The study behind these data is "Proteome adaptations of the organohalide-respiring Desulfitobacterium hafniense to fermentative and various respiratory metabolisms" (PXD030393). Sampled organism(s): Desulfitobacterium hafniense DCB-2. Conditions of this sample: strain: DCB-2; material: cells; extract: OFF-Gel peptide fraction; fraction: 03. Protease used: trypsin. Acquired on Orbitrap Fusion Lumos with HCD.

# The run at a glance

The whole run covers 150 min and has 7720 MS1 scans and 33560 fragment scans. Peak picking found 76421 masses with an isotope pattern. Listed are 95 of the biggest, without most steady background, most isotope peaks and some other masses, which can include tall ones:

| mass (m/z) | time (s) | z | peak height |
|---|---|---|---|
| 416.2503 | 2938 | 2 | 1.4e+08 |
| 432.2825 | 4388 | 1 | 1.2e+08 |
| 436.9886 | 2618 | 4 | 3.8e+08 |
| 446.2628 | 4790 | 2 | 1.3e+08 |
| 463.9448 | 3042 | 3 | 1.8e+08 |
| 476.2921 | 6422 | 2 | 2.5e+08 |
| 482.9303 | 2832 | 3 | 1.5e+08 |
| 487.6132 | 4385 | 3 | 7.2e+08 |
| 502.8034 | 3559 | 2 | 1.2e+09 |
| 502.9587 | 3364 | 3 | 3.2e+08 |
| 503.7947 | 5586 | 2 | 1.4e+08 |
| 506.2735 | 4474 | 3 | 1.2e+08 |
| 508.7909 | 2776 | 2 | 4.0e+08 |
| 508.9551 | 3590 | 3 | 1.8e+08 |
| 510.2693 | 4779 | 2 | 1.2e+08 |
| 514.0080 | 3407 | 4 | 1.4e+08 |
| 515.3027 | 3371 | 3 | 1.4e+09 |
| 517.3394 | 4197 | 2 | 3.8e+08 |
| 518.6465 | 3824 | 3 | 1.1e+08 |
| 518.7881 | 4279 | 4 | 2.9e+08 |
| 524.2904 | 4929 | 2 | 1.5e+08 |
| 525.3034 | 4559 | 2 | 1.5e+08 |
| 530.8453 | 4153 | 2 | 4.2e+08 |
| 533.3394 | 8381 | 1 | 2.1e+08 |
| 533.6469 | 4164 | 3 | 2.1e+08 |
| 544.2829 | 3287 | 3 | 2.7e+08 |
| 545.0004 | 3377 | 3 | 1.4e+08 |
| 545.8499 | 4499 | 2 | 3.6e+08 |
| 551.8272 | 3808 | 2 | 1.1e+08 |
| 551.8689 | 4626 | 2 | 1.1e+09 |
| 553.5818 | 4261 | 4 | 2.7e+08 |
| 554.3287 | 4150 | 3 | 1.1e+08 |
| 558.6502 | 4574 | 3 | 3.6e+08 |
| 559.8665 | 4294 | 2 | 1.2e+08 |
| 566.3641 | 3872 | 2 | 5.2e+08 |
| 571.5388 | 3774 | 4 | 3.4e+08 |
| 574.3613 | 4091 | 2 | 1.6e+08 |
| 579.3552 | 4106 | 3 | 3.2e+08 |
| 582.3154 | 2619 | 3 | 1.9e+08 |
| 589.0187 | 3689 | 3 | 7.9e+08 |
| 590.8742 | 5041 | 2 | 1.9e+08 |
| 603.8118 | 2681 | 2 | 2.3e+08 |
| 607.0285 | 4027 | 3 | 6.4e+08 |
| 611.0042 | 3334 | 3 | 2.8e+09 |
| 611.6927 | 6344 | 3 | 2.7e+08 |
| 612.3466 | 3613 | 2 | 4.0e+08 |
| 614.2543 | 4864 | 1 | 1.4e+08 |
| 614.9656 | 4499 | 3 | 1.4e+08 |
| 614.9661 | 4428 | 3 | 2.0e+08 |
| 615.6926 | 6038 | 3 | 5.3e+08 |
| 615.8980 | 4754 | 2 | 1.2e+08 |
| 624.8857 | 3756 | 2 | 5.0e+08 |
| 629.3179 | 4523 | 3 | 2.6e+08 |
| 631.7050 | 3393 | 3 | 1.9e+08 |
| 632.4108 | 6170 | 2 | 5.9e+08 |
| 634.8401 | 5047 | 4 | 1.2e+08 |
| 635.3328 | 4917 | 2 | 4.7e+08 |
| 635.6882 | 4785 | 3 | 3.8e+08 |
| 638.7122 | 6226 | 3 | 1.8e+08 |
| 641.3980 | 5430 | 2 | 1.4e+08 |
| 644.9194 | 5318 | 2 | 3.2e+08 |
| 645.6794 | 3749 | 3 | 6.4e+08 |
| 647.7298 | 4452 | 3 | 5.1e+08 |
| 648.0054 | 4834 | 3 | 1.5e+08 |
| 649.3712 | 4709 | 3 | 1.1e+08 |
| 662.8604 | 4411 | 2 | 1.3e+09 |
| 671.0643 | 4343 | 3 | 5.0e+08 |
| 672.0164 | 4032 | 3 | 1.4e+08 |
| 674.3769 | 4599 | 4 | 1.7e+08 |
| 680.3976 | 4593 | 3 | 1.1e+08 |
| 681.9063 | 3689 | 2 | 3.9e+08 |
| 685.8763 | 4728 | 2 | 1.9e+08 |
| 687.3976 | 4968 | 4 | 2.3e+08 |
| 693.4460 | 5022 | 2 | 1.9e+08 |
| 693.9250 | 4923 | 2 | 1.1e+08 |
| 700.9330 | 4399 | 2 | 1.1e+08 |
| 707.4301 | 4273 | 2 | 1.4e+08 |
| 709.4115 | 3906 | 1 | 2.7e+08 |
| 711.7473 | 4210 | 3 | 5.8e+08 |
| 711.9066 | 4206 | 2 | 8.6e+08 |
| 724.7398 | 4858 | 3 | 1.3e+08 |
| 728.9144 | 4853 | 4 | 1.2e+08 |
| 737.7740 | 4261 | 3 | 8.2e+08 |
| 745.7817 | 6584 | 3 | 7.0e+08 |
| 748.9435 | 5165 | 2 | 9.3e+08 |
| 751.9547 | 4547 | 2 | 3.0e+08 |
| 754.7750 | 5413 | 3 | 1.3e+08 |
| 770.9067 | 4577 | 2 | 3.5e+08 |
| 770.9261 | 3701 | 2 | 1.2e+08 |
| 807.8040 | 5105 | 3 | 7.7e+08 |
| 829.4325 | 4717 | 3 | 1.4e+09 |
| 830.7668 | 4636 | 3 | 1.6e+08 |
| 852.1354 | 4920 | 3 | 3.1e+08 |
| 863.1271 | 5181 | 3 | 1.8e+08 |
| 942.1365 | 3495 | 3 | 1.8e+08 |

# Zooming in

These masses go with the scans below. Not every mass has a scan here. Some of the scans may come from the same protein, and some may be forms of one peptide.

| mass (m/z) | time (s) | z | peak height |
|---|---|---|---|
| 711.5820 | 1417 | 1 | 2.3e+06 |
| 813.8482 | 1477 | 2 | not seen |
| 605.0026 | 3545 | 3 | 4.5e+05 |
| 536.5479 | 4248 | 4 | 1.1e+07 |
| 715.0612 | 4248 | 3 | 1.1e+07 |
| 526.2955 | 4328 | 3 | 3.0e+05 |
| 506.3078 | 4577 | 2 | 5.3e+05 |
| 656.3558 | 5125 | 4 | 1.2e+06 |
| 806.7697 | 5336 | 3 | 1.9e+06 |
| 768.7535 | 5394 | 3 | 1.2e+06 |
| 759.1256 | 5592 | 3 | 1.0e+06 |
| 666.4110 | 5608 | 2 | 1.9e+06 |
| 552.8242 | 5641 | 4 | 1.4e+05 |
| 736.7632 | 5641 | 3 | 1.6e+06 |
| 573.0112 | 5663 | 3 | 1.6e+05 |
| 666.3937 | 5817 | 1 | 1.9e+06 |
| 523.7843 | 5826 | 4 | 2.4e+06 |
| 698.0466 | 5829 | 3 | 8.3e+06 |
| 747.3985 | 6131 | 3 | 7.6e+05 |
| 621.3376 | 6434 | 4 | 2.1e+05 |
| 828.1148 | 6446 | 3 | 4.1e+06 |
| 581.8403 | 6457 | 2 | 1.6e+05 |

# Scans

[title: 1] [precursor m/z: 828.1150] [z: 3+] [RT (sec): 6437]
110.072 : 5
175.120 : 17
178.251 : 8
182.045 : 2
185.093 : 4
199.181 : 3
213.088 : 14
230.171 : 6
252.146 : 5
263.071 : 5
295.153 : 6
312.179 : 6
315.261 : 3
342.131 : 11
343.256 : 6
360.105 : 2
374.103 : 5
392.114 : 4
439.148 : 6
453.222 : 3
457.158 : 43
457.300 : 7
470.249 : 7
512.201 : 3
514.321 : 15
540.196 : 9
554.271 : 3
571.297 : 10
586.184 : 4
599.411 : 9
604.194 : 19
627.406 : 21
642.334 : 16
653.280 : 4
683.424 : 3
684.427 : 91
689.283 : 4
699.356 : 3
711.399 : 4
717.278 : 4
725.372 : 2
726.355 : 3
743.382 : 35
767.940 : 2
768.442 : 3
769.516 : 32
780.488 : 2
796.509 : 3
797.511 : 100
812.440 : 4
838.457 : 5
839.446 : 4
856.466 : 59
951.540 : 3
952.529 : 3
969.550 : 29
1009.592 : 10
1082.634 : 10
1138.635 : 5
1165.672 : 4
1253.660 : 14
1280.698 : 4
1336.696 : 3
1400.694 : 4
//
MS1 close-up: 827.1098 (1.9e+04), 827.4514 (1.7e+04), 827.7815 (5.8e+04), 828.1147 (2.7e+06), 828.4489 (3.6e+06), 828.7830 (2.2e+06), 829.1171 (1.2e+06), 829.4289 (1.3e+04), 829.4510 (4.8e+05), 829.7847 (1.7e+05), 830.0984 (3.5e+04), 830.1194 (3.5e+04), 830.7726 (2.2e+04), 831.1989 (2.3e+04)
Annotation: 175.120 (y1 +R), 312.179 (y2 +H), 470.249 (y4 +GT), 571.297 (y5 +T), 642.334 (y6 +A), 743.382 (y7 +T), 856.466 (y8 +L), 969.550 (y9 +I), 1082.634 (y10 +L), 343.256 (b1 +[TMT6plex]-L), 457.300 (b2 +N), 514.321 (b3 +G), 627.406 (b4 +L), 684.427 (b5 +G), 797.511 (b6 +I), 1009.592 (b8 +PD), 1138.635 (b9 +E), 1253.660 (b10 +D), 1400.694 (b11 +M[Oxidation]), 295.153 (y2-NH3), 453.222 (y4-NH3), 554.271 (y5-NH3), 725.372 (y7-H2O), 726.355 (y7-NH3), 838.457 (y8-H2O), 839.446 (y8-NH3), 951.540 (y9-H2O), 952.529 (y9-NH3), 1165.672 (y11-CH4SO), 1280.698 (y12-CH4SO), 780.488 (b6-NH3), 1336.696 (b11-CH4SO), 315.261 (a1), 599.411 (a4), 769.516 (a6), 185.093 (internal PD-CO), 213.088 (internal PD), 263.071 (internal DM[Oxidation]), 342.131 (internal PDE), 360.105 (internal DED), 374.103 (internal EDM[Oxidation]-H2O), 392.114 (internal EDM[Oxidation]), 457.158 (internal PDED), 604.194 (internal PDEDM[Oxidation]), 717.278 (internal PDEDM[Oxidation]L), 110.072 (immonium H), 230.171 (cleaved tag)
Candidates, best first:
  [TMT6plex]-LNGLGIPDEDM[Oxidation]LILTATGTHR [0.99]

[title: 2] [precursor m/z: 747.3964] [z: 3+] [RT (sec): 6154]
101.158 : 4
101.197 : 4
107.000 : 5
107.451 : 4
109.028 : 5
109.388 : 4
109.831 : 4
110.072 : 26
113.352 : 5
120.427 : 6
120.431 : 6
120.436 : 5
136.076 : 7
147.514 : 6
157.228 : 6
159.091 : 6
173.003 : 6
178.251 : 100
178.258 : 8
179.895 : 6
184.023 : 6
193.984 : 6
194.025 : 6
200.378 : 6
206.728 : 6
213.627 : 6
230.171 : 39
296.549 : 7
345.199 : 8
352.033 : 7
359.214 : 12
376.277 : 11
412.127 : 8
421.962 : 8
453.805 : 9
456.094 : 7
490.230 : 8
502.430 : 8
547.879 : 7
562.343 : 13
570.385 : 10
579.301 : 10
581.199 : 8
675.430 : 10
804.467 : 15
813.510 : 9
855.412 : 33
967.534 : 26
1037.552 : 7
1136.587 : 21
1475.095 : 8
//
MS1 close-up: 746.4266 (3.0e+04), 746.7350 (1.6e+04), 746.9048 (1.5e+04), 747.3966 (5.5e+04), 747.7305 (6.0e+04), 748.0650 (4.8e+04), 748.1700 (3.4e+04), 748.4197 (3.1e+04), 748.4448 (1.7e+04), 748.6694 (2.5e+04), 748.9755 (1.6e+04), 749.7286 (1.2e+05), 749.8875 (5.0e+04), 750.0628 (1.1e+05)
Annotation: 376.277 (y1 +K[TMT6plex]), 562.343 (y3 +GE), 675.430 (y4 +I), 804.467 (y5 +E), 967.534 (y6 +Y), 579.301 (b3 +[TMT6plex]-SFD), 855.412 (b5 +FE), 1136.587 (b8 +PLA), 110.072 (immonium H), 136.076 (immonium Y), 230.171 (cleaved tag)
Candidates, best first:
  [TMT6plex]-SFDFEPLAHYEIGEK[TMT6plex] [0.99]

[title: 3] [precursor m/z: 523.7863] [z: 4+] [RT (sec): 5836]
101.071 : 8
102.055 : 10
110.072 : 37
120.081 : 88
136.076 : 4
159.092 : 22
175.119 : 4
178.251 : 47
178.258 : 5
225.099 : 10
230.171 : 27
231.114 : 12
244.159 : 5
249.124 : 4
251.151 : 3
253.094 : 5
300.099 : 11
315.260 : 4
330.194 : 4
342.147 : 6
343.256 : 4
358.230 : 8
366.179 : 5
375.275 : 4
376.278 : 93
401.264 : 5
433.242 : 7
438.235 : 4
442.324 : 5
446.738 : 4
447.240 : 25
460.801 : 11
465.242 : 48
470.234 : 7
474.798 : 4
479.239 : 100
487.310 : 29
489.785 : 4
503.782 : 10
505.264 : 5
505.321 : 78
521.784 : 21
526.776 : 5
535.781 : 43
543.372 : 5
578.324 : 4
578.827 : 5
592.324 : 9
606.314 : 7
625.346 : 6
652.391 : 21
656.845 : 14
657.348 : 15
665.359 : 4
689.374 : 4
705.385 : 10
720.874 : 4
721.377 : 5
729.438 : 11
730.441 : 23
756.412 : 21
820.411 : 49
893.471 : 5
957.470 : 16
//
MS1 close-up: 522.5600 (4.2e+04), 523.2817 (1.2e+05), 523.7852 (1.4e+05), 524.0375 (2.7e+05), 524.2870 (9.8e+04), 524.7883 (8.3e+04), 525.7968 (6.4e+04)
Annotation: 376.278 (y1 +K[TMT6plex]), 505.321 (y2 +E), 652.391 (y3 +F), 358.230 (b1 +[TMT6plex]-Q), 505.264 (b2 +M[Oxidation]), 606.314 (b3 +T), 705.385 (b4 +V), 820.411 (b5 +D), 957.470 (b6 +H), 479.239 (b6²⁺), 535.781 (b7²⁺ +L), 592.324 (b8²⁺ +I), 656.845 (b9²⁺ +E), 720.874 (b10²⁺ +Q), 487.310 (y2-H2O), 244.159 (y2-H2O²⁺), 446.738 (y5-NH3²⁺), 756.412 (b5-CH4SO), 893.471 (b6-CH4SO), 470.234 (b6-H2O²⁺), 526.776 (b7-H2O²⁺), 578.324 (a3), 225.099 (internal DH-CO), 251.151 (internal HL), 253.094 (internal DH), 366.179 (internal DHL), 101.071 (immonium Q), 102.055 (immonium E), 110.072 (immonium H), 120.081 (immonium F), 230.171 (cleaved tag), 657.348 (b9²⁺ isotope), 721.377 (b10²⁺ isotope)
Candidates, best first:
  [TMT6plex]-QM[Oxidation]TVDHLIEQFEK[TMT6plex] [0.99]

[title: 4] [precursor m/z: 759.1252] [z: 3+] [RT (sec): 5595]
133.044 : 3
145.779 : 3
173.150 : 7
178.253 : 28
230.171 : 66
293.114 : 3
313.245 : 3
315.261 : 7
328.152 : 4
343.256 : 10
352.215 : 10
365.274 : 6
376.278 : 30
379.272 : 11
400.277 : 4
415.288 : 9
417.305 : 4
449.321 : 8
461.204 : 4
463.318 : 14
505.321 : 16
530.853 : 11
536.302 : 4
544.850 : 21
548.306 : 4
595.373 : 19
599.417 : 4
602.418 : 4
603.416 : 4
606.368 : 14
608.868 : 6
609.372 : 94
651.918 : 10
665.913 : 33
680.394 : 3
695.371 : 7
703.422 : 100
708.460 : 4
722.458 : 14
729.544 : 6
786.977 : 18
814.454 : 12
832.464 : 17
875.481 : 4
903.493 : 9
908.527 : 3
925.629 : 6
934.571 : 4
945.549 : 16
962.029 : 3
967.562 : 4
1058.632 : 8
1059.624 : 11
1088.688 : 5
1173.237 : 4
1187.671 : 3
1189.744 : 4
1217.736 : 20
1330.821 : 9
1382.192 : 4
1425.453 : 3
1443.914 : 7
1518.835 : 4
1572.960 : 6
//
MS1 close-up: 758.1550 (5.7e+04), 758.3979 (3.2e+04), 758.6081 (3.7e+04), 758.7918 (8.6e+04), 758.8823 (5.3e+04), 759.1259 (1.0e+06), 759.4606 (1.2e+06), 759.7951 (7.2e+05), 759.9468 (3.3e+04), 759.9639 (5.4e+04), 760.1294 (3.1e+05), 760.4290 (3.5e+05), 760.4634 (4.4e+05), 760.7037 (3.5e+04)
Annotation: 376.278 (y1 +K[TMT6plex]), 505.321 (y2 +E), 606.368 (y3 +T), 703.422 (y4 +P), 352.215 (y4²⁺), 832.464 (y5 +E), 945.549 (y6 +L), 1058.632 (y7 +L), 1187.671 (y8 +E), 1518.835 (y11 +PAY), 343.256 (b1 +[TMT6plex]-I), 400.277 (b2 +G), 379.272 (b3²⁺ +K[TMT6plex]), 925.629 (b5 +PA), 463.318 (b5²⁺), 1088.688 (b6 +Y), 544.850 (b6²⁺), 1217.736 (b7 +E), 609.372 (b7²⁺), 1330.821 (b8 +L), 665.913 (b8²⁺), 1443.914 (b9 +L), 722.458 (b9²⁺), 1572.960 (b10 +E), 786.977 (b10²⁺), 814.454 (y5-H2O), 315.261 (a1), 729.544 (a3), 1189.744 (a7), 293.114 (internal YE), 328.152 (internal EPT), 415.288 (internal GK[TMT6plex]), 461.204 (internal PAYE), 230.171 (cleaved tag)
Candidates, best first:
  [TMT6plex]-IGK[TMT6plex]PAYELLEPTEK[TMT6plex] [0.99]

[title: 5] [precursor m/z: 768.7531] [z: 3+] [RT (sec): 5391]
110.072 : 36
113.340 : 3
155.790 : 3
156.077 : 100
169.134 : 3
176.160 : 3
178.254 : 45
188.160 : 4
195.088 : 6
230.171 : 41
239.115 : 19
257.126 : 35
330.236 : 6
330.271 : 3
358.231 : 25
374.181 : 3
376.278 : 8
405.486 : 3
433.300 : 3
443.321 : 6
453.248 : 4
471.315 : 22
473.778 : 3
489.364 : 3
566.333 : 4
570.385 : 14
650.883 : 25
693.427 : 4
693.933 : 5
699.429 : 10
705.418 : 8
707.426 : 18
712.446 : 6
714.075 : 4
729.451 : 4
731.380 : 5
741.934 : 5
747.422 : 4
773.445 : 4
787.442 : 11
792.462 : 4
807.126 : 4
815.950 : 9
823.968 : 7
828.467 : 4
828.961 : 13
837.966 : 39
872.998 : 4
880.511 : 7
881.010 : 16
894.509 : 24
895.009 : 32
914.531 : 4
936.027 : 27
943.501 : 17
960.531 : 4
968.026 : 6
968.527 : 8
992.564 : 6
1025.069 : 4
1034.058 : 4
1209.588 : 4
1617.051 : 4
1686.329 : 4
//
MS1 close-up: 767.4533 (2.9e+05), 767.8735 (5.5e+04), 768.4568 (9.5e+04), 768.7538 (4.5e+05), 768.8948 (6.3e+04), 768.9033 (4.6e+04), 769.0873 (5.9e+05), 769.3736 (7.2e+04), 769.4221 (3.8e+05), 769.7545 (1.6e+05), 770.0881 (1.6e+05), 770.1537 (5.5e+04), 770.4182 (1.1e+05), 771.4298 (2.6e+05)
Annotation: 156.077 (y1 +H), 257.126 (y2 +T), 731.380 (y6), 358.231 (b1 +[TMT6plex]-Q), 471.315 (b2 +I), 570.385 (b3 +V), 699.429 (b4 +E), 828.467 (b5 +E), 943.501 (b6 +D), 650.883 (b7²⁺ +K[TMT6plex]), 707.426 (b8²⁺ +L), 787.442 (b9²⁺ +C[Carbamidomethyl]), 837.966 (b10²⁺ +T), 894.509 (b11²⁺ +L), 968.026 (b12²⁺ +M[Oxidation]), 239.115 (y2-H2O), 453.248 (y4-CH4SO), 566.333 (y5-CH4SO), 828.961 (b10-H2O²⁺), 330.236 (a1), 443.321 (a2), 747.422 (prec-CH4SO³⁺), 110.072 (immonium H), 230.171 (cleaved tag), 895.009 (b11²⁺ isotope), 968.527 (b12²⁺ isotope)
Candidates, best first:
  [TMT6plex]-QIVEEDK[TMT6plex]LC[Carbamidomethyl]TLM[Oxidation]ITH [0.99]

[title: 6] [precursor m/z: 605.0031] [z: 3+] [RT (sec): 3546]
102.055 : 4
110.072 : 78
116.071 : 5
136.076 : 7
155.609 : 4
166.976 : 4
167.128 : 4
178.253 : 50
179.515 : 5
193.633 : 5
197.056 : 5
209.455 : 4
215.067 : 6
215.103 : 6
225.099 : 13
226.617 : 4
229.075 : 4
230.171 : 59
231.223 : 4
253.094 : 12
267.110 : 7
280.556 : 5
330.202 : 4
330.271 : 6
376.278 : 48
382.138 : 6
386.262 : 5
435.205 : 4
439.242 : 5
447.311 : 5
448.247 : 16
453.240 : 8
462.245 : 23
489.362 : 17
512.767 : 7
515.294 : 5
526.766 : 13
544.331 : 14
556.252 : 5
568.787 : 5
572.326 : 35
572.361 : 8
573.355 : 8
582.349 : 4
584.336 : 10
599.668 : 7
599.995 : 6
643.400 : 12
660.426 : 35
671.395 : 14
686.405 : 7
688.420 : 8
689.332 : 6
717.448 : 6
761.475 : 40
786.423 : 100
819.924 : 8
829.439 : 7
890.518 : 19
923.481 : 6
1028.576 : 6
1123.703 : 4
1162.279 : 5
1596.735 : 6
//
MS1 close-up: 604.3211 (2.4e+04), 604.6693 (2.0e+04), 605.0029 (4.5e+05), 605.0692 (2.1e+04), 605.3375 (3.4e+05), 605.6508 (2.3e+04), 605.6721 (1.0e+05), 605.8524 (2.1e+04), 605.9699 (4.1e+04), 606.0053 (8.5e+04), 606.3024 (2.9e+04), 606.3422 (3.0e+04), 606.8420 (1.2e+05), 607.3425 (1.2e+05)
Annotation: 376.278 (y1 +K[TMT6plex]), 489.362 (y2 +I), 660.426 (y4 +GN), 761.475 (y5 +T), 890.518 (y6 +E), 572.326 (b2 +[TMT6plex]-NK[Succinyl]), 671.395 (b3 +V), 786.423 (b4 +D), 923.481 (b5 +H), 462.245 (b5²⁺), 526.766 (b6²⁺ +E), 453.240 (b5-H2O²⁺), 544.331 (a2), 643.400 (a3), 215.103 (internal VD), 225.099 (internal DH-CO), 253.094 (internal DH), 267.110 (internal HE), 382.138 (internal DHE), 102.055 (immonium E), 110.072 (immonium H), 230.171 (cleaved tag)
Candidates, best first:
  [TMT6plex]-NK[Succinyl]VDHETGNIK[TMT6plex] [0.90]

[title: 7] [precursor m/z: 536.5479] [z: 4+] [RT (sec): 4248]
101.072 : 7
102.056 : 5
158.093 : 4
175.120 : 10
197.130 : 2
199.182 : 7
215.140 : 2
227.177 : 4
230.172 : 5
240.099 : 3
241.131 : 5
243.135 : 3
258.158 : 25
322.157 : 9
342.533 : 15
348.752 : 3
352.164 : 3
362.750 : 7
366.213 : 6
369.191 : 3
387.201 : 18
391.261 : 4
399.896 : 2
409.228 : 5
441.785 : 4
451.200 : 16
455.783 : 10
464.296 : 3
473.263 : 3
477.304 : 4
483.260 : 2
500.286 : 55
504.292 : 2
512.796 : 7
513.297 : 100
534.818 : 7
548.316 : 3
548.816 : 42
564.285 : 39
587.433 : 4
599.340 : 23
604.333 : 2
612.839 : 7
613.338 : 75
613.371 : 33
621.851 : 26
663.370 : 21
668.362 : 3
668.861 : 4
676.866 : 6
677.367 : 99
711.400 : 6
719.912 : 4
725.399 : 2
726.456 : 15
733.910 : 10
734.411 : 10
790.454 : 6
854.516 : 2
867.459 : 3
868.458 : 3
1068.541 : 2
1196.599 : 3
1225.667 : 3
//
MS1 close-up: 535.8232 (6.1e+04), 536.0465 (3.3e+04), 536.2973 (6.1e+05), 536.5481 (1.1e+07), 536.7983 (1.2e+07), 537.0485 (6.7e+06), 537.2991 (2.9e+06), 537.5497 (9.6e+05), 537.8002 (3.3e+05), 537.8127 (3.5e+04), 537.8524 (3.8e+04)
Annotation: 175.120 (y1 +R), 322.157 (y2 +M[Oxidation]), 451.200 (y3 +E), 564.285 (y4 +L), 677.367 (y5 +I), 790.454 (y6 +L), 587.433 (b1 +[TMT6plex]-K[TMT6plex]), 362.750 (b2²⁺ +H), 391.261 (b3²⁺ +G), 455.783 (b4²⁺ +E), 513.297 (b5²⁺ +D), 342.533 (b5³⁺), 548.816 (b6²⁺ +A), 366.213 (b6³⁺), 1225.667 (b7 +E), 613.338 (b7²⁺), 409.228 (b7³⁺), 733.910 (b9²⁺ +QL), 158.093 (y1-NH3), 258.158 (y2-CH4SO), 387.201 (y3-CH4SO), 500.286 (y4-CH4SO), 613.371 (y5-CH4SO), 726.456 (y6-CH4SO), 854.516 (y7-CH4SO), 504.292 (b5-H2O²⁺), 604.333 (b7-H2O²⁺), 668.362 (b8-H2O²⁺), 725.399 (b9-NH3²⁺), 199.182 (internal LI-CO), 215.140 (internal LE-CO), 227.177 (internal LI), 243.135 (internal LE), 101.072 (immonium Q), 102.056 (immonium E), 230.172 (cleaved tag), 668.861 (b8-H2O²⁺ isotope), 734.411 (b9²⁺ isotope)
Candidates, best first:
  [TMT6plex]-K[TMT6plex]HGEDAEQLILEM[Oxidation]R [0.99]

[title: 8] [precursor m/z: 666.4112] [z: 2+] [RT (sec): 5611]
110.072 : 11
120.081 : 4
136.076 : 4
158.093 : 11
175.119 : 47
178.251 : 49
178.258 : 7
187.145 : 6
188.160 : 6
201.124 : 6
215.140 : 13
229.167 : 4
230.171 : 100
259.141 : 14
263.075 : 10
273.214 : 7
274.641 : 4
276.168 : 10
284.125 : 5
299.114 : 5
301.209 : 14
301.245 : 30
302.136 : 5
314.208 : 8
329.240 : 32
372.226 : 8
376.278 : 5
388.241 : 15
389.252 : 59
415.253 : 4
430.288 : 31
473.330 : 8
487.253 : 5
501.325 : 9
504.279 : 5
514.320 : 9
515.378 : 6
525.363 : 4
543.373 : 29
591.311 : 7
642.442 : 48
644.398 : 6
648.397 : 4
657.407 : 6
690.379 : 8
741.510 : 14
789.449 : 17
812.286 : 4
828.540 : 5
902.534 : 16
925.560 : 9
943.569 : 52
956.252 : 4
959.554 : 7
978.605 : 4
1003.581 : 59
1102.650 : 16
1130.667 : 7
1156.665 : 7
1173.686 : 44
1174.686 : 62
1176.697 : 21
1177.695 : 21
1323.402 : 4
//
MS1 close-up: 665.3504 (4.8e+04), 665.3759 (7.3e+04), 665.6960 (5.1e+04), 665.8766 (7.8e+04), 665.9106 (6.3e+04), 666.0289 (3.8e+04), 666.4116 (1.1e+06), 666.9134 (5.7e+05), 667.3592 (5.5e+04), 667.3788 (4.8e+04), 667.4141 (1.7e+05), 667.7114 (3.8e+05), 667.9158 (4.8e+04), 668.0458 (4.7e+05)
Annotation: 175.119 (y1 +R), 276.168 (y2 +T), 389.252 (y3 +I), 504.279 (y4 +D), 591.311 (y5 +S), 690.379 (y6 +V), 789.449 (y7 +V), 902.534 (y8 +I), 1003.581 (y9 +T), 329.240 (b1 +[TMT6plex]-V), 430.288 (b2 +T), 543.373 (b3 +I), 642.442 (b4 +V), 741.510 (b5 +V), 828.540 (b6 +S), 943.569 (b7 +D), 158.093 (y1-NH3), 259.141 (y2-NH3), 372.226 (y3-NH3), 487.253 (y4-NH3), 525.363 (b3-H2O), 925.560 (b7-H2O), 301.245 (a1), 515.378 (a3), 657.407 (prec-H2O²⁺), 187.145 (internal TI-CO), 215.140 (internal TI), 284.125 (internal VSD-H2O), 302.136 (internal VSD), 314.208 (internal TIV), 230.171 (cleaved tag)
Candidates, best first:
  [TMT6plex]-VTIVVSDITR [0.99]

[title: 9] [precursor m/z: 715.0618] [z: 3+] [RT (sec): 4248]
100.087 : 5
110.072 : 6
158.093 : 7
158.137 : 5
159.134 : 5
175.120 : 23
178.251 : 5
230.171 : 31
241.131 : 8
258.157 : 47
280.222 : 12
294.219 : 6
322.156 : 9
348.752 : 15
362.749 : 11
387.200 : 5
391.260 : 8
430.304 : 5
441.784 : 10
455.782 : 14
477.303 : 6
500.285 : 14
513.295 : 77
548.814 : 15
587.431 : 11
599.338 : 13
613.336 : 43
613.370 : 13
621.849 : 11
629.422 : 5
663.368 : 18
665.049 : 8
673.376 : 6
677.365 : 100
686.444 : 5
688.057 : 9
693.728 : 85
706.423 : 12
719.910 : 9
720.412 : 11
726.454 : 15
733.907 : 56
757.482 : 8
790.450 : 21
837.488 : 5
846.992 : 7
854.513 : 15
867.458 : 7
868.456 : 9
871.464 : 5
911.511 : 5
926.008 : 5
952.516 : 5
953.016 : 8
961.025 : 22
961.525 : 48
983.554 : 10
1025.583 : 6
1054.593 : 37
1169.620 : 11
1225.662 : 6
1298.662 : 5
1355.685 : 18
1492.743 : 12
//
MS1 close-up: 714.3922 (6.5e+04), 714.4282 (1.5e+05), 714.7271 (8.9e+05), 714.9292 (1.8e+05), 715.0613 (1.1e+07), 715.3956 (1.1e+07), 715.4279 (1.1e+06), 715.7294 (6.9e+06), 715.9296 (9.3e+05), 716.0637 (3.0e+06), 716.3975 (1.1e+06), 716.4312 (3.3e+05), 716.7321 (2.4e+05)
Same neutral mass as scan 7, in a different charge state and at about the same time. Shared peaks include scan 7's b6²⁺, b7, b7²⁺, b9²⁺, y1, y2, y5 and y6.
Annotation: 175.120 (y1 +R), 322.156 (y2 +M[Oxidation]), 677.365 (y5 +ILE), 790.450 (y6 +L), 587.431 (b1 +[TMT6plex]-K[TMT6plex]), 294.219 (b1²⁺), 362.749 (b2²⁺ +H), 391.260 (b3²⁺ +G), 455.782 (b4²⁺ +E), 1025.583 (b5 +D), 513.295 (b5²⁺), 548.814 (b6²⁺ +A), 1225.662 (b7 +E), 613.336 (b7²⁺), 733.907 (b9²⁺ +QL), 846.992 (b11²⁺ +IL), 911.511 (b12²⁺ +E), 158.093 (y1-NH3), 258.157 (y2-CH4SO), 387.200 (y3-CH4SO), 500.285 (y4-CH4SO), 613.370 (y5-CH4SO), 726.454 (y6-CH4SO), 854.513 (y7-CH4SO), 983.554 (y8-CH4SO), 1054.593 (y9-CH4SO), 1169.620 (y10-CH4SO), 1298.662 (y11-CH4SO), 1355.685 (y12-CH4SO), 1492.743 (y13-CH4SO), 693.728 (prec-CH4SO³⁺), 110.072 (immonium H), 230.171 (cleaved tag)
Candidates, best first:
  [TMT6plex]-K[TMT6plex]HGEDAEQLILEM[Oxidation]R [0.99]

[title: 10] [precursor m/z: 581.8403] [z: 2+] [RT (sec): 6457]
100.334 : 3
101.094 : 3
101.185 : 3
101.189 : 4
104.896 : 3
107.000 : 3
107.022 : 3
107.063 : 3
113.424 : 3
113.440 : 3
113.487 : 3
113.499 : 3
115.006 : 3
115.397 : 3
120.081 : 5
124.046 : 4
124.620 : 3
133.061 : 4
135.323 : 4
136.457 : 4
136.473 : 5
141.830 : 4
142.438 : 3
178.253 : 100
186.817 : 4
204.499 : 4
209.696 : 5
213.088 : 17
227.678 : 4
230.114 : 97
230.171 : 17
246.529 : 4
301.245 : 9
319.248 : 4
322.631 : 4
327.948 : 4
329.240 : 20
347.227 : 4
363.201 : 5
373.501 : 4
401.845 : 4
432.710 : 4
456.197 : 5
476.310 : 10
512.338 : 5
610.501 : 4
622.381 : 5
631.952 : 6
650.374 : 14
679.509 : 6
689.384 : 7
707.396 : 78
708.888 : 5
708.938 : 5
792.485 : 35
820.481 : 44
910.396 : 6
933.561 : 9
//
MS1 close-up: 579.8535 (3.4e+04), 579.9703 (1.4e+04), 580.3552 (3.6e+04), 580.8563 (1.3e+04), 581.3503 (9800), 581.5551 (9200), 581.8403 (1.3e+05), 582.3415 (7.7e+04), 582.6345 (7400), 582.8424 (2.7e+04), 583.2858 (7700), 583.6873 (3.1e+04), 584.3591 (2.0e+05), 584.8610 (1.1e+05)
Annotation: 133.061 (y1 +N), 230.114 (y2 +P), 329.240 (b1 +[TMT6plex]-V), 476.310 (b2 +F), 650.374 (b4 +SS), 707.396 (b5 +G), 820.481 (b6 +L), 933.561 (b7 +L), 213.088 (y2-NH3), 689.384 (b5-H2O), 301.245 (a1), 622.381 (a4), 792.485 (a6), 120.081 (immonium F), 230.171 (cleaved tag)
Candidates, best first:
  [TMT6plex]-VFSSGLLPN [0.99]

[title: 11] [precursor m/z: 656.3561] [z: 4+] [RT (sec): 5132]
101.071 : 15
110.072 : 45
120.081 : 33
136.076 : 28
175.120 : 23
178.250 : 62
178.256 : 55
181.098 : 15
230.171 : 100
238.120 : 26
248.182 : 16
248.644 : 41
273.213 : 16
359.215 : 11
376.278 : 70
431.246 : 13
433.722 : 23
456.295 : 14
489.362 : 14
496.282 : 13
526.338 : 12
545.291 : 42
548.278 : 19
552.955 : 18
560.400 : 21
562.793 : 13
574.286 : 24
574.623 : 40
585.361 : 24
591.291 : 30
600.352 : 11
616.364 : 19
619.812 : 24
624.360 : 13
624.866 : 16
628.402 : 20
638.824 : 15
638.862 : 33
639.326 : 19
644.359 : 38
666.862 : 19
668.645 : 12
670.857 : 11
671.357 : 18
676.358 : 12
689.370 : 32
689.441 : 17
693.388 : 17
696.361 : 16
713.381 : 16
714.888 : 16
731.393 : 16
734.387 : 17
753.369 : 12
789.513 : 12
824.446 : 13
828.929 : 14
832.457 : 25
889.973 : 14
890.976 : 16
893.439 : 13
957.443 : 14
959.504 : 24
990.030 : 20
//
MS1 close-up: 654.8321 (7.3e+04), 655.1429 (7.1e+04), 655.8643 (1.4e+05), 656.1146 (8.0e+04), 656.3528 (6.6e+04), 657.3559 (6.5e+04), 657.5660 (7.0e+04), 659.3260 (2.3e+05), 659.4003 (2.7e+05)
Annotation: 376.278 (y1 +K[TMT6plex]), 666.862 (y8²⁺), 832.457 (y11²⁺ +AFL), 889.973 (y12²⁺ +D), 990.030 (y14²⁺ +SL), 431.246 (b2 +[TMT6plex]-NS), 545.291 (b3 +N), 644.359 (b4 +V), 731.393 (b5 +S), 959.504 (b7 +LD), 714.888 (y9-NH3²⁺), 713.381 (b5-H2O), 616.364 (a4), 101.071 (immonium Q), 120.081 (immonium F), 230.171 (cleaved tag)
Candidates, best first:
  [TMT6plex]-NSNVSLDAFLEQEEERRK[TMT6plex] [0.90]

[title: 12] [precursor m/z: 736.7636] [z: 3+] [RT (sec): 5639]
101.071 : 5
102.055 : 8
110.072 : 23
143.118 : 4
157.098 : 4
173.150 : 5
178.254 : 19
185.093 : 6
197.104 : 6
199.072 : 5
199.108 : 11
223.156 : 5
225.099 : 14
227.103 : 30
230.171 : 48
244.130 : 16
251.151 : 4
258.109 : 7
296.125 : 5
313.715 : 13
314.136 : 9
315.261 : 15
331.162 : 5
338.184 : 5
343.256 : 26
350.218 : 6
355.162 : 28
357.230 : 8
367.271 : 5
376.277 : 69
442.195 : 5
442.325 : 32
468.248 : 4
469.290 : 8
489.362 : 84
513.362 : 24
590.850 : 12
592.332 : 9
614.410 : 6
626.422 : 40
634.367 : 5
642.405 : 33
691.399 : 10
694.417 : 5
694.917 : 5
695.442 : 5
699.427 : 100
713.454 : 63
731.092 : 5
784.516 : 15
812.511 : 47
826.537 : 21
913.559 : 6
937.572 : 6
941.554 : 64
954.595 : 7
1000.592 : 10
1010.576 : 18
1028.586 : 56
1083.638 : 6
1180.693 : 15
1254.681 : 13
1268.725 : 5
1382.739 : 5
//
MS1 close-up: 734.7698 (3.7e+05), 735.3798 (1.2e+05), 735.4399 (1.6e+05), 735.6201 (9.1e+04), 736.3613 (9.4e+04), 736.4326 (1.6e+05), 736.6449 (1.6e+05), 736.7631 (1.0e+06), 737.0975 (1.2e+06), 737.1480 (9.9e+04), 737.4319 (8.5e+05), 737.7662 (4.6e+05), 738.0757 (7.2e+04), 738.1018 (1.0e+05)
Annotation: 376.277 (y1 +K[TMT6plex]), 489.362 (y2 +L), 626.422 (y3 +H), 313.715 (y3²⁺), 713.454 (y4 +S), 357.230 (y4²⁺), 826.537 (y5 +L), 954.595 (y6 +Q), 1083.638 (y7 +E), 1180.693 (y8 +P), 590.850 (y8²⁺), 634.367 (y9²⁺ +S), 343.256 (b1 +[TMT6plex]-L), 442.325 (b2 +V), 513.362 (b3 +A), 642.405 (b4 +E), 699.427 (b5 +G), 812.511 (b6 +I), 941.554 (b7 +E), 1028.586 (b8 +S), 1254.681 (b10 +PE), 1382.739 (b11 +Q), 695.442 (y4-H2O), 937.572 (y6-NH3), 469.290 (y6-NH3²⁺), 1010.576 (b8-H2O), 315.261 (a1), 614.410 (a4), 784.516 (a6), 913.559 (a7), 1000.592 (a8), 731.092 (prec-NH3³⁺), 157.098 (internal SP-CO), 185.093 (internal SP), 197.104 (internal SH-CO), 199.108 (internal PE-CO), 223.156 (internal HL-CO), 225.099 (internal SH), 227.103 (internal PE), 251.151 (internal HL), 258.109 (internal EQ), 296.125 (internal ESP-H2O), 314.136 (internal ESP), 338.184 (internal LSH), 355.162 (internal PEQ), 442.195 (internal SPEQ), 468.248 (internal PEQL), 101.071 (immonium Q), 102.055 (immonium E), 110.072 (immonium H), 230.171 (cleaved tag)
Candidates, best first:
  [TMT6plex]-LVAEGIESPEQLSHLK[TMT6plex] [0.99]

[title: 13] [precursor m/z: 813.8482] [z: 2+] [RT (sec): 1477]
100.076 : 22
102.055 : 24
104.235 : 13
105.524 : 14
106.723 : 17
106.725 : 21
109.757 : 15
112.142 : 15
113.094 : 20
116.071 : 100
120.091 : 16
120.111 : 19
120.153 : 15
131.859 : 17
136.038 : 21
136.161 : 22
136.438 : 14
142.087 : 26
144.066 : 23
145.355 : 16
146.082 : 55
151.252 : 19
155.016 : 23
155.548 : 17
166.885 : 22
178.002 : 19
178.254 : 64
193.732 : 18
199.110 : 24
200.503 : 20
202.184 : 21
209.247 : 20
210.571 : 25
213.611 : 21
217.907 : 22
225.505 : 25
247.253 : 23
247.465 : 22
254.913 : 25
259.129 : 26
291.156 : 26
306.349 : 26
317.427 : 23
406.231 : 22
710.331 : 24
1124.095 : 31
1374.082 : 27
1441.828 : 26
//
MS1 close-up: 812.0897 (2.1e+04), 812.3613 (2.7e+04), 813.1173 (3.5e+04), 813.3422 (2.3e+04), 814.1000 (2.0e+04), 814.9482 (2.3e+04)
Annotation: none made
Candidates, best first: no reliable match

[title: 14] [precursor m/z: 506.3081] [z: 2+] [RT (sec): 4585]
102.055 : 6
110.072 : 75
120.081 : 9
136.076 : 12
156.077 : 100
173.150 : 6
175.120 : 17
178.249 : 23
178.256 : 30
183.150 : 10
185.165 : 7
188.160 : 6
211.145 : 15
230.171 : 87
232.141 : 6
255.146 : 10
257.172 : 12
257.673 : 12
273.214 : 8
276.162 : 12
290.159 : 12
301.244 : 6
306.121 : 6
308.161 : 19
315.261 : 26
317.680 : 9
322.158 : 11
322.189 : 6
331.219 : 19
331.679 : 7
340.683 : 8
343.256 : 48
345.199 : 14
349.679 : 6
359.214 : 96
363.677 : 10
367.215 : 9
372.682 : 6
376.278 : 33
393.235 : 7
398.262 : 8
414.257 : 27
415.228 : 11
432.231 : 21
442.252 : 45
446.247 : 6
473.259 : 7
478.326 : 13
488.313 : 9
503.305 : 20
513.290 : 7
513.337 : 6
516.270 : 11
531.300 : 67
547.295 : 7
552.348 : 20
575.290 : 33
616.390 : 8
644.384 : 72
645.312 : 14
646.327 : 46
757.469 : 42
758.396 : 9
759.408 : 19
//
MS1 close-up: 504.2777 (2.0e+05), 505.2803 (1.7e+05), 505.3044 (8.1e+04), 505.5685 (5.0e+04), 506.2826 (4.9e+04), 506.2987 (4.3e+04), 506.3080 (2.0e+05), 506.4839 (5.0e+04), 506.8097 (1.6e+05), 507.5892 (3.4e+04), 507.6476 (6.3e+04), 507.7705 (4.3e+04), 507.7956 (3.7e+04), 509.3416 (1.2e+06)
Annotation: 156.077 (y1 +H), 255.146 (y2 +V), 345.199 (b1 +[TMT6plex]-D), 432.231 (b2 +S), 531.300 (b3 +V), 644.384 (b4 +I), 757.469 (b5 +L), 513.290 (b3-H2O), 503.305 (a3), 616.390 (a4), 110.072 (immonium H), 230.171 (cleaved tag)
Candidates, best first:
  [TMT6plex]-DSVILVH [0.98]

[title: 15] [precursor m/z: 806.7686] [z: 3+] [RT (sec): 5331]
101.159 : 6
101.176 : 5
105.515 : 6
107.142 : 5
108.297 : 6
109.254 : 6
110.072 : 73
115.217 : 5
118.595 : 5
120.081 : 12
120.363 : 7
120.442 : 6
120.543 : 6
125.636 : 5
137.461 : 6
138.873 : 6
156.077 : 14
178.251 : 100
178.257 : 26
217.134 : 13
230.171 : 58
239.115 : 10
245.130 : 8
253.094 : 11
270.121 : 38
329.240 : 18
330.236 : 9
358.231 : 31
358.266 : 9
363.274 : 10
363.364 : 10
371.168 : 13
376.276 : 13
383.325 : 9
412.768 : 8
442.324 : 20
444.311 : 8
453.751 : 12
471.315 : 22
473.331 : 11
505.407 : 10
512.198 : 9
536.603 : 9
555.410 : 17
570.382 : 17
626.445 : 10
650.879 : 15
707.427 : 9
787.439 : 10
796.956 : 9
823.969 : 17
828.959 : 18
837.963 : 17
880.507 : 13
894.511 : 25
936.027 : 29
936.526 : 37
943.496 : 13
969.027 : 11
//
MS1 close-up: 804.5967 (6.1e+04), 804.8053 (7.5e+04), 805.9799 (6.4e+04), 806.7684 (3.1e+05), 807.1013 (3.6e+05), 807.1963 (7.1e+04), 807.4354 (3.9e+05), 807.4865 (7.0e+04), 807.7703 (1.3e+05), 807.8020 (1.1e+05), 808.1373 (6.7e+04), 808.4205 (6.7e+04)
Compared with scan 5, this peptide measures about 114.05 Da heavier. Shared peaks include scan 5's b2, b3, b6, b7²⁺, b8²⁺, b9²⁺, b10²⁺ and b11²⁺. Moved by the same mass: that scan's y1 to 270.121 (y2 here), y2 to 371.168 (y3 here).
Annotation: 270.121 (y2 +HN), 371.168 (y3 +T), 358.231 (b1 +[TMT6plex]-Q), 471.315 (b2 +I), 570.382 (b3 +V), 943.496 (b6 +EED), 650.879 (b7²⁺ +K[TMT6plex]), 707.427 (b8²⁺ +L), 787.439 (b9²⁺ +C[Carbamidomethyl]), 837.963 (b10²⁺ +T), 894.511 (b11²⁺ +L), 253.094 (y2-NH3), 828.959 (b10-H2O²⁺), 330.236 (a1), 110.072 (immonium H), 230.171 (cleaved tag)
Candidates, best first:
  [TMT6plex]-QIVEEDK[TMT6plex]LC[Carbamidomethyl]TLM[Oxidation]ITHN [0.99]

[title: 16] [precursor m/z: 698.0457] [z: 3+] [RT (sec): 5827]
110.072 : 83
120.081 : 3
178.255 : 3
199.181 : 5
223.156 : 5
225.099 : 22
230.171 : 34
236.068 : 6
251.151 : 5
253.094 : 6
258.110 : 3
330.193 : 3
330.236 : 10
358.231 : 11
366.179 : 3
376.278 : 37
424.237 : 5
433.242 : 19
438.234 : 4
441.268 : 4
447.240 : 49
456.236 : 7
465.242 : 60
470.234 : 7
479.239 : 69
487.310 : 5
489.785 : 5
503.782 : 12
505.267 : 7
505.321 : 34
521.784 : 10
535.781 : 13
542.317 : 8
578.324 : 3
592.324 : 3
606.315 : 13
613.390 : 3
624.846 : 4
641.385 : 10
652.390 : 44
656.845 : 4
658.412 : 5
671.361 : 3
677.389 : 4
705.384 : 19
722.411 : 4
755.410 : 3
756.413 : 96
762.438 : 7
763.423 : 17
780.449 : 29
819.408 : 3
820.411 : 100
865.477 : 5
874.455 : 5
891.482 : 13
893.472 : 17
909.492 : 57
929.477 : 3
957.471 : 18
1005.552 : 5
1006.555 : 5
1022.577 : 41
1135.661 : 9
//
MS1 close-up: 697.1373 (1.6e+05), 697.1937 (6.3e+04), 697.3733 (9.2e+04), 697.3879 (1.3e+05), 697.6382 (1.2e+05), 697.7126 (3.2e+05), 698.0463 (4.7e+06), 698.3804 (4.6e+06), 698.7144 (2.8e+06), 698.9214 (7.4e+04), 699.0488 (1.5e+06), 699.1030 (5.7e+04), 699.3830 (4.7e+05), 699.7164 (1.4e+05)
The same neutral mass as scan 3, at another charge and at about the same time. Shared peaks include that scan's b6, b6²⁺, b7²⁺, b8²⁺, b9²⁺, y1, y2 and y3.
Annotation: 376.278 (y1 +K[TMT6plex]), 505.321 (y2 +E), 652.390 (y3 +F), 780.449 (y4 +Q), 909.492 (y5 +E), 1022.577 (y6 +I), 1135.661 (y7 +L), 358.231 (b1 +[TMT6plex]-Q), 505.267 (b2 +M[Oxidation]), 606.315 (b3 +T), 705.384 (b4 +V), 820.411 (b5 +D), 957.471 (b6 +H), 479.239 (b6²⁺), 535.781 (b7²⁺ +L), 592.324 (b8²⁺ +I), 656.845 (b9²⁺ +E), 487.310 (y2-H2O), 762.438 (y4-H2O), 763.423 (y4-NH3), 891.482 (y5-H2O), 1005.552 (y6-NH3), 441.268 (b2-CH4SO), 542.317 (b3-CH4SO), 641.385 (b4-CH4SO), 756.413 (b5-CH4SO), 893.472 (b6-CH4SO), 470.234 (b6-H2O²⁺), 1006.555 (b7-CH4SO), 330.236 (a1), 578.324 (a3), 677.389 (a4), 929.477 (a6), 223.156 (internal HL-CO), 225.099 (internal DH-CO), 251.151 (internal HL), 253.094 (internal DH), 258.110 (internal EQ), 366.179 (internal DHL), 110.072 (immonium H), 120.081 (immonium F), 230.171 (cleaved tag)
Candidates, best first:
  [TMT6plex]-QM[Oxidation]TVDHLIEQFEK[TMT6plex] [0.99]

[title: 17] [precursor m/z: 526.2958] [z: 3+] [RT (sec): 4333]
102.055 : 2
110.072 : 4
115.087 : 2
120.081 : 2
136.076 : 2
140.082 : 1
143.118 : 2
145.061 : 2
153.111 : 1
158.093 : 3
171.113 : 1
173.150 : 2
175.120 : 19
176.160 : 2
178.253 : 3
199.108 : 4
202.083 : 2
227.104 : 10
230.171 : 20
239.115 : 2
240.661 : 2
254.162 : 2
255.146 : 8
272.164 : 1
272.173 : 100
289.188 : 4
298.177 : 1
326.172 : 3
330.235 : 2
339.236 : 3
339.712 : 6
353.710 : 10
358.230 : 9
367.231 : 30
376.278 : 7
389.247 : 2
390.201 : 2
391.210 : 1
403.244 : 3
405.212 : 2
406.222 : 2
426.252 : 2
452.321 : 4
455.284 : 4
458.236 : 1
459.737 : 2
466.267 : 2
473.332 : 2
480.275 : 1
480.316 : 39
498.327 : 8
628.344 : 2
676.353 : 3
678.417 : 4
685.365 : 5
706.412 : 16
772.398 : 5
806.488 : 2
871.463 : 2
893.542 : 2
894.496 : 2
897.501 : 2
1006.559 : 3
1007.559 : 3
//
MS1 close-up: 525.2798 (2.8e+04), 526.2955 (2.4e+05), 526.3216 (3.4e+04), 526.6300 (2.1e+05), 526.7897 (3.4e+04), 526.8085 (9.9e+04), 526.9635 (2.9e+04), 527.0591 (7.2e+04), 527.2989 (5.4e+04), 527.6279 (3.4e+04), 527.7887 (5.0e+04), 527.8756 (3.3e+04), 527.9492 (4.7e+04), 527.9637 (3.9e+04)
Annotation: 175.120 (y1 +R), 272.173 (y2 +P), 458.236 (y4 +AD), 628.344 (y6 +GL), 685.365 (y7 +G), 772.398 (y8 +S), 871.463 (y9 +V), 367.231 (b1 +[TMT6plex]-H), 480.316 (b2 +L), 240.661 (b2²⁺), 289.188 (b3²⁺ +P), 706.412 (b4 +E), 353.710 (b4²⁺), 403.244 (b5²⁺ +V), 1006.559 (b8 +SGG), 158.093 (y1-NH3), 254.162 (y2-H2O), 255.146 (y2-NH3), 466.267 (b7-H2O²⁺), 339.236 (a1), 452.321 (a2), 678.417 (a4), 143.118 (internal GL-CO), 145.061 (internal SG), 171.113 (internal GL), 199.108 (internal PE-CO), 202.083 (internal SGG), 227.104 (internal PE), 326.172 (internal PEV), 102.055 (immonium E), 110.072 (immonium H), 230.171 (cleaved tag), 1007.559 (b8 isotope)
Candidates, best first:
  [TMT6plex]-HLPEVSGGLADPR [0.99]

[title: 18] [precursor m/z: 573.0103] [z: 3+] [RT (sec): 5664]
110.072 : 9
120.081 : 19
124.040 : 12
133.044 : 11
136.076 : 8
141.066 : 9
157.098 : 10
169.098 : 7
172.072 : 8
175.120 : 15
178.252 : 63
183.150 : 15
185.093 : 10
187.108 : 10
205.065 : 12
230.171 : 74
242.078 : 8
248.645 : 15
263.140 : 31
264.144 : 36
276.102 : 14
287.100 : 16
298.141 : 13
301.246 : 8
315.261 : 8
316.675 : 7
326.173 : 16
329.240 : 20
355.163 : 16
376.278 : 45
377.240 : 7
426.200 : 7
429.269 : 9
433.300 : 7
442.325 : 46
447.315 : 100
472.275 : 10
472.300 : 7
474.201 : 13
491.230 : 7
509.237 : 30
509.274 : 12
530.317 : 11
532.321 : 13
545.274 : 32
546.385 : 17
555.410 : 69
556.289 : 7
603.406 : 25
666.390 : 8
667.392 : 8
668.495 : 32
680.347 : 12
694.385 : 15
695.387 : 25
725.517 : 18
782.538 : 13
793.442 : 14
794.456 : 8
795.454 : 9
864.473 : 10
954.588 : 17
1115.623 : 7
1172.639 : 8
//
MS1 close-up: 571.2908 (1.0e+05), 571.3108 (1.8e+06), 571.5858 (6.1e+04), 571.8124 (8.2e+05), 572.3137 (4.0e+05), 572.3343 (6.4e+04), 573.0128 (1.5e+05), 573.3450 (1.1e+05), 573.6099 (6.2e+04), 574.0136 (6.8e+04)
Annotation: 376.278 (y1 +K[TMT6plex]), 447.315 (y2 +A), 546.385 (y3 +V), 603.406 (y4 +G), 329.240 (b1 +[TMT6plex]-V), 442.325 (b2 +L), 555.410 (b3 +I), 668.495 (b4 +I), 725.517 (b5 +G), 782.538 (b6 +G), 954.588 (b8 +GD), 301.246 (a1), 172.072 (internal GGG), 287.100 (internal GGGD), 133.044 (immonium C(cam)), 230.171 (cleaved tag)
Candidates, best first:
  [TMT6plex]-VLIIGGGDC[Carbamidomethyl]GVAK[TMT6plex] [0.99]

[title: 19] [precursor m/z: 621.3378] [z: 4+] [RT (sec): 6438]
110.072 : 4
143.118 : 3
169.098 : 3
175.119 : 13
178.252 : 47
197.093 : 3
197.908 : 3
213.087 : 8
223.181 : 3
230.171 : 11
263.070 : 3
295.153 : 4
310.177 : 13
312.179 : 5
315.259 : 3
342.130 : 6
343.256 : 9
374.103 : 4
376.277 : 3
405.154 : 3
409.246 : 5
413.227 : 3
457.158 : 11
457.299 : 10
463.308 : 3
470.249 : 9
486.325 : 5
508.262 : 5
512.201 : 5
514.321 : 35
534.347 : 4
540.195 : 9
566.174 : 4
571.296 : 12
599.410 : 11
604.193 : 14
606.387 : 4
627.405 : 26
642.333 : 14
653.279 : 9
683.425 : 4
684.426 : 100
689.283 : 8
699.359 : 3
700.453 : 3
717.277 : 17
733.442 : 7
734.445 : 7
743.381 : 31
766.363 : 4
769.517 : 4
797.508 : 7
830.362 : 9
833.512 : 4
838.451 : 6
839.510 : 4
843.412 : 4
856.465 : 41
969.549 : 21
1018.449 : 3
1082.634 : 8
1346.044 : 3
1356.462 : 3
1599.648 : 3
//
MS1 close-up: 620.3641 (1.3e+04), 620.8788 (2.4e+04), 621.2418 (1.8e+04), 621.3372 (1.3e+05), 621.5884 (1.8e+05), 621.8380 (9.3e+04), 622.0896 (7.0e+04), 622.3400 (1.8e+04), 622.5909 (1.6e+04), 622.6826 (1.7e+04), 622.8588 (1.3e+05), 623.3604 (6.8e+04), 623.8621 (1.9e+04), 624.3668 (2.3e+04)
Same neutral mass as scan 1, in a different charge state and at about the same time. Shared peaks include scan 1's y2, y4, y5, y6, y7, y8, y9 and y10.
Annotation: 175.119 (y1 +R), 312.179 (y2 +H), 413.227 (y3 +T), 470.249 (y4 +G), 571.296 (y5 +T), 642.333 (y6 +A), 743.381 (y7 +T), 856.465 (y8 +L), 969.549 (y9 +I), 1082.634 (y10 +L), 843.412 (y15²⁺), 343.256 (b1 +[TMT6plex]-L), 457.299 (b2 +N), 514.321 (b3 +G), 627.405 (b4 +L), 684.426 (b5 +G), 797.508 (b6 +I), 295.153 (y2-NH3), 838.451 (y8-H2O), 315.259 (a1), 486.325 (a3), 599.410 (a4), 769.517 (a6), 213.087 (internal PD), 263.070 (internal DM[Oxidation]), 342.130 (internal PDE), 457.158 (internal PDED), 604.193 (internal PDEDM[Oxidation]), 717.277 (internal PDEDM[Oxidation]L), 110.072 (immonium H), 230.171 (cleaved tag)
Candidates, best first:
  [TMT6plex]-LNGLGIPDEDM[Oxidation]LILTATGTHR [0.99]

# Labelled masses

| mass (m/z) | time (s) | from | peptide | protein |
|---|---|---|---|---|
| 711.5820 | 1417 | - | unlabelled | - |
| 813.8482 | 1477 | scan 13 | unlabelled | - |
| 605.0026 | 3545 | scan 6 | [TMT6plex]-NK[Succinyl]VDHETGNIK[TMT6plex] | Rhodanese domain protein (B8G167) |
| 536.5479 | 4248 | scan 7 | [TMT6plex]-K[TMT6plex]HGEDAEQLILEM[Oxidation]R | serS |
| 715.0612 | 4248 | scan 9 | [TMT6plex]-K[TMT6plex]HGEDAEQLILEM[Oxidation]R | serS |
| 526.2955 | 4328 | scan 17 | [TMT6plex]-HLPEVSGGLADPR | speE |
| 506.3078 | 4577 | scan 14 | [TMT6plex]-DSVILVH | Rhodanese domain protein (B8G167) |
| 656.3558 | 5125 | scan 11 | [TMT6plex]-NSNVSLDAFLEQEEERRK[TMT6plex] | serS |
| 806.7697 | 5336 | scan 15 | [TMT6plex]-QIVEEDK[TMT6plex]LC[Carbamidomethyl]TLM[Oxidation]ITHN | ABC transporter related (B8FWQ4) |
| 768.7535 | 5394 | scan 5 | [TMT6plex]-QIVEEDK[TMT6plex]LC[Carbamidomethyl]TLM[Oxidation]ITH | ABC transporter related (B8FWQ4) |
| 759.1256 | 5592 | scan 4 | [TMT6plex]-IGK[TMT6plex]PAYELLEPTEK[TMT6plex] | Diguanylate cyclase/phosphodiesterase with PAS/PAC sensor(S) (B8FWP7) |
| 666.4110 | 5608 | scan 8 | [TMT6plex]-VTIVVSDITR | Uncharacterized protein (B8FP51) |
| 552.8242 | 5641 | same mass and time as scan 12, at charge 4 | [TMT6plex]-LVAEGIESPEQLSHLK[TMT6plex] | Diguanylate cyclase/phosphodiesterase with PAS/PAC sensor(S) (B8FWP7) |
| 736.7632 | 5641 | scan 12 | [TMT6plex]-LVAEGIESPEQLSHLK[TMT6plex] | Diguanylate cyclase/phosphodiesterase with PAS/PAC sensor(S) (B8FWP7) |
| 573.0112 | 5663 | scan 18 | [TMT6plex]-VLIIGGGDC[Carbamidomethyl]GVAK[TMT6plex] | speE |
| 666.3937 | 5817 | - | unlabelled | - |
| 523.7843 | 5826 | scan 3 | [TMT6plex]-QM[Oxidation]TVDHLIEQFEK[TMT6plex] | ABC transporter related (B8FWQ4) |
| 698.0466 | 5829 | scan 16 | [TMT6plex]-QM[Oxidation]TVDHLIEQFEK[TMT6plex] | ABC transporter related (B8FWQ4) |
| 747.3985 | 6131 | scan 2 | [TMT6plex]-SFDFEPLAHYEIGEK[TMT6plex] | serS |
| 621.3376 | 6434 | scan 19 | [TMT6plex]-LNGLGIPDEDM[Oxidation]LILTATGTHR | Uncharacterized protein (B8FP51) |
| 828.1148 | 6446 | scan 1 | [TMT6plex]-LNGLGIPDEDM[Oxidation]LILTATGTHR | Uncharacterized protein (B8FP51) |
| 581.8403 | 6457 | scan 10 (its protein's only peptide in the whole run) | [TMT6plex]-VFSSGLLPN | DNA alkylation repair protein (B8FSJ8) (rests on one peptide) |

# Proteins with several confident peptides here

- Scans 1, 8 and 19: 2 peptides of Uncharacterized protein (Dhaf_1524, B8FP51). These scans cover residues 65-74 and 89-109 of its 425 residues.
- Scans 2, 7, 9 and 11: 3 peptides of Serine--tRNA ligase (serS, B8FXX3). These scans cover residues 22-39, 63-76 and 131-145 of its 421 residues.
- Scans 3, 5, 15 and 16: 3 peptides of ABC transporter related (Dhaf_4551, B8FWQ4). These scans cover residues 193-208 and 238-250 of its 264 residues.
- Scans 4 and 12: 2 peptides of Diguanylate cyclase/phosphodiesterase with PAS/PAC sensor(S) (Dhaf_4544, B8FWP7). These scans cover residues 74-87 and 540-555 of its 596 residues.
- Scans 6 and 14: 2 peptides of Rhodanese domain protein (Dhaf_1225, B8G167). These scans cover residues 198-208 and 238-244 of its 284 residues.
- Scans 17 and 18: 2 peptides of Polyamine aminopropyltransferase (speE, B8FZR1). These scans cover residues 92-104 and 131-143 of its 289 residues.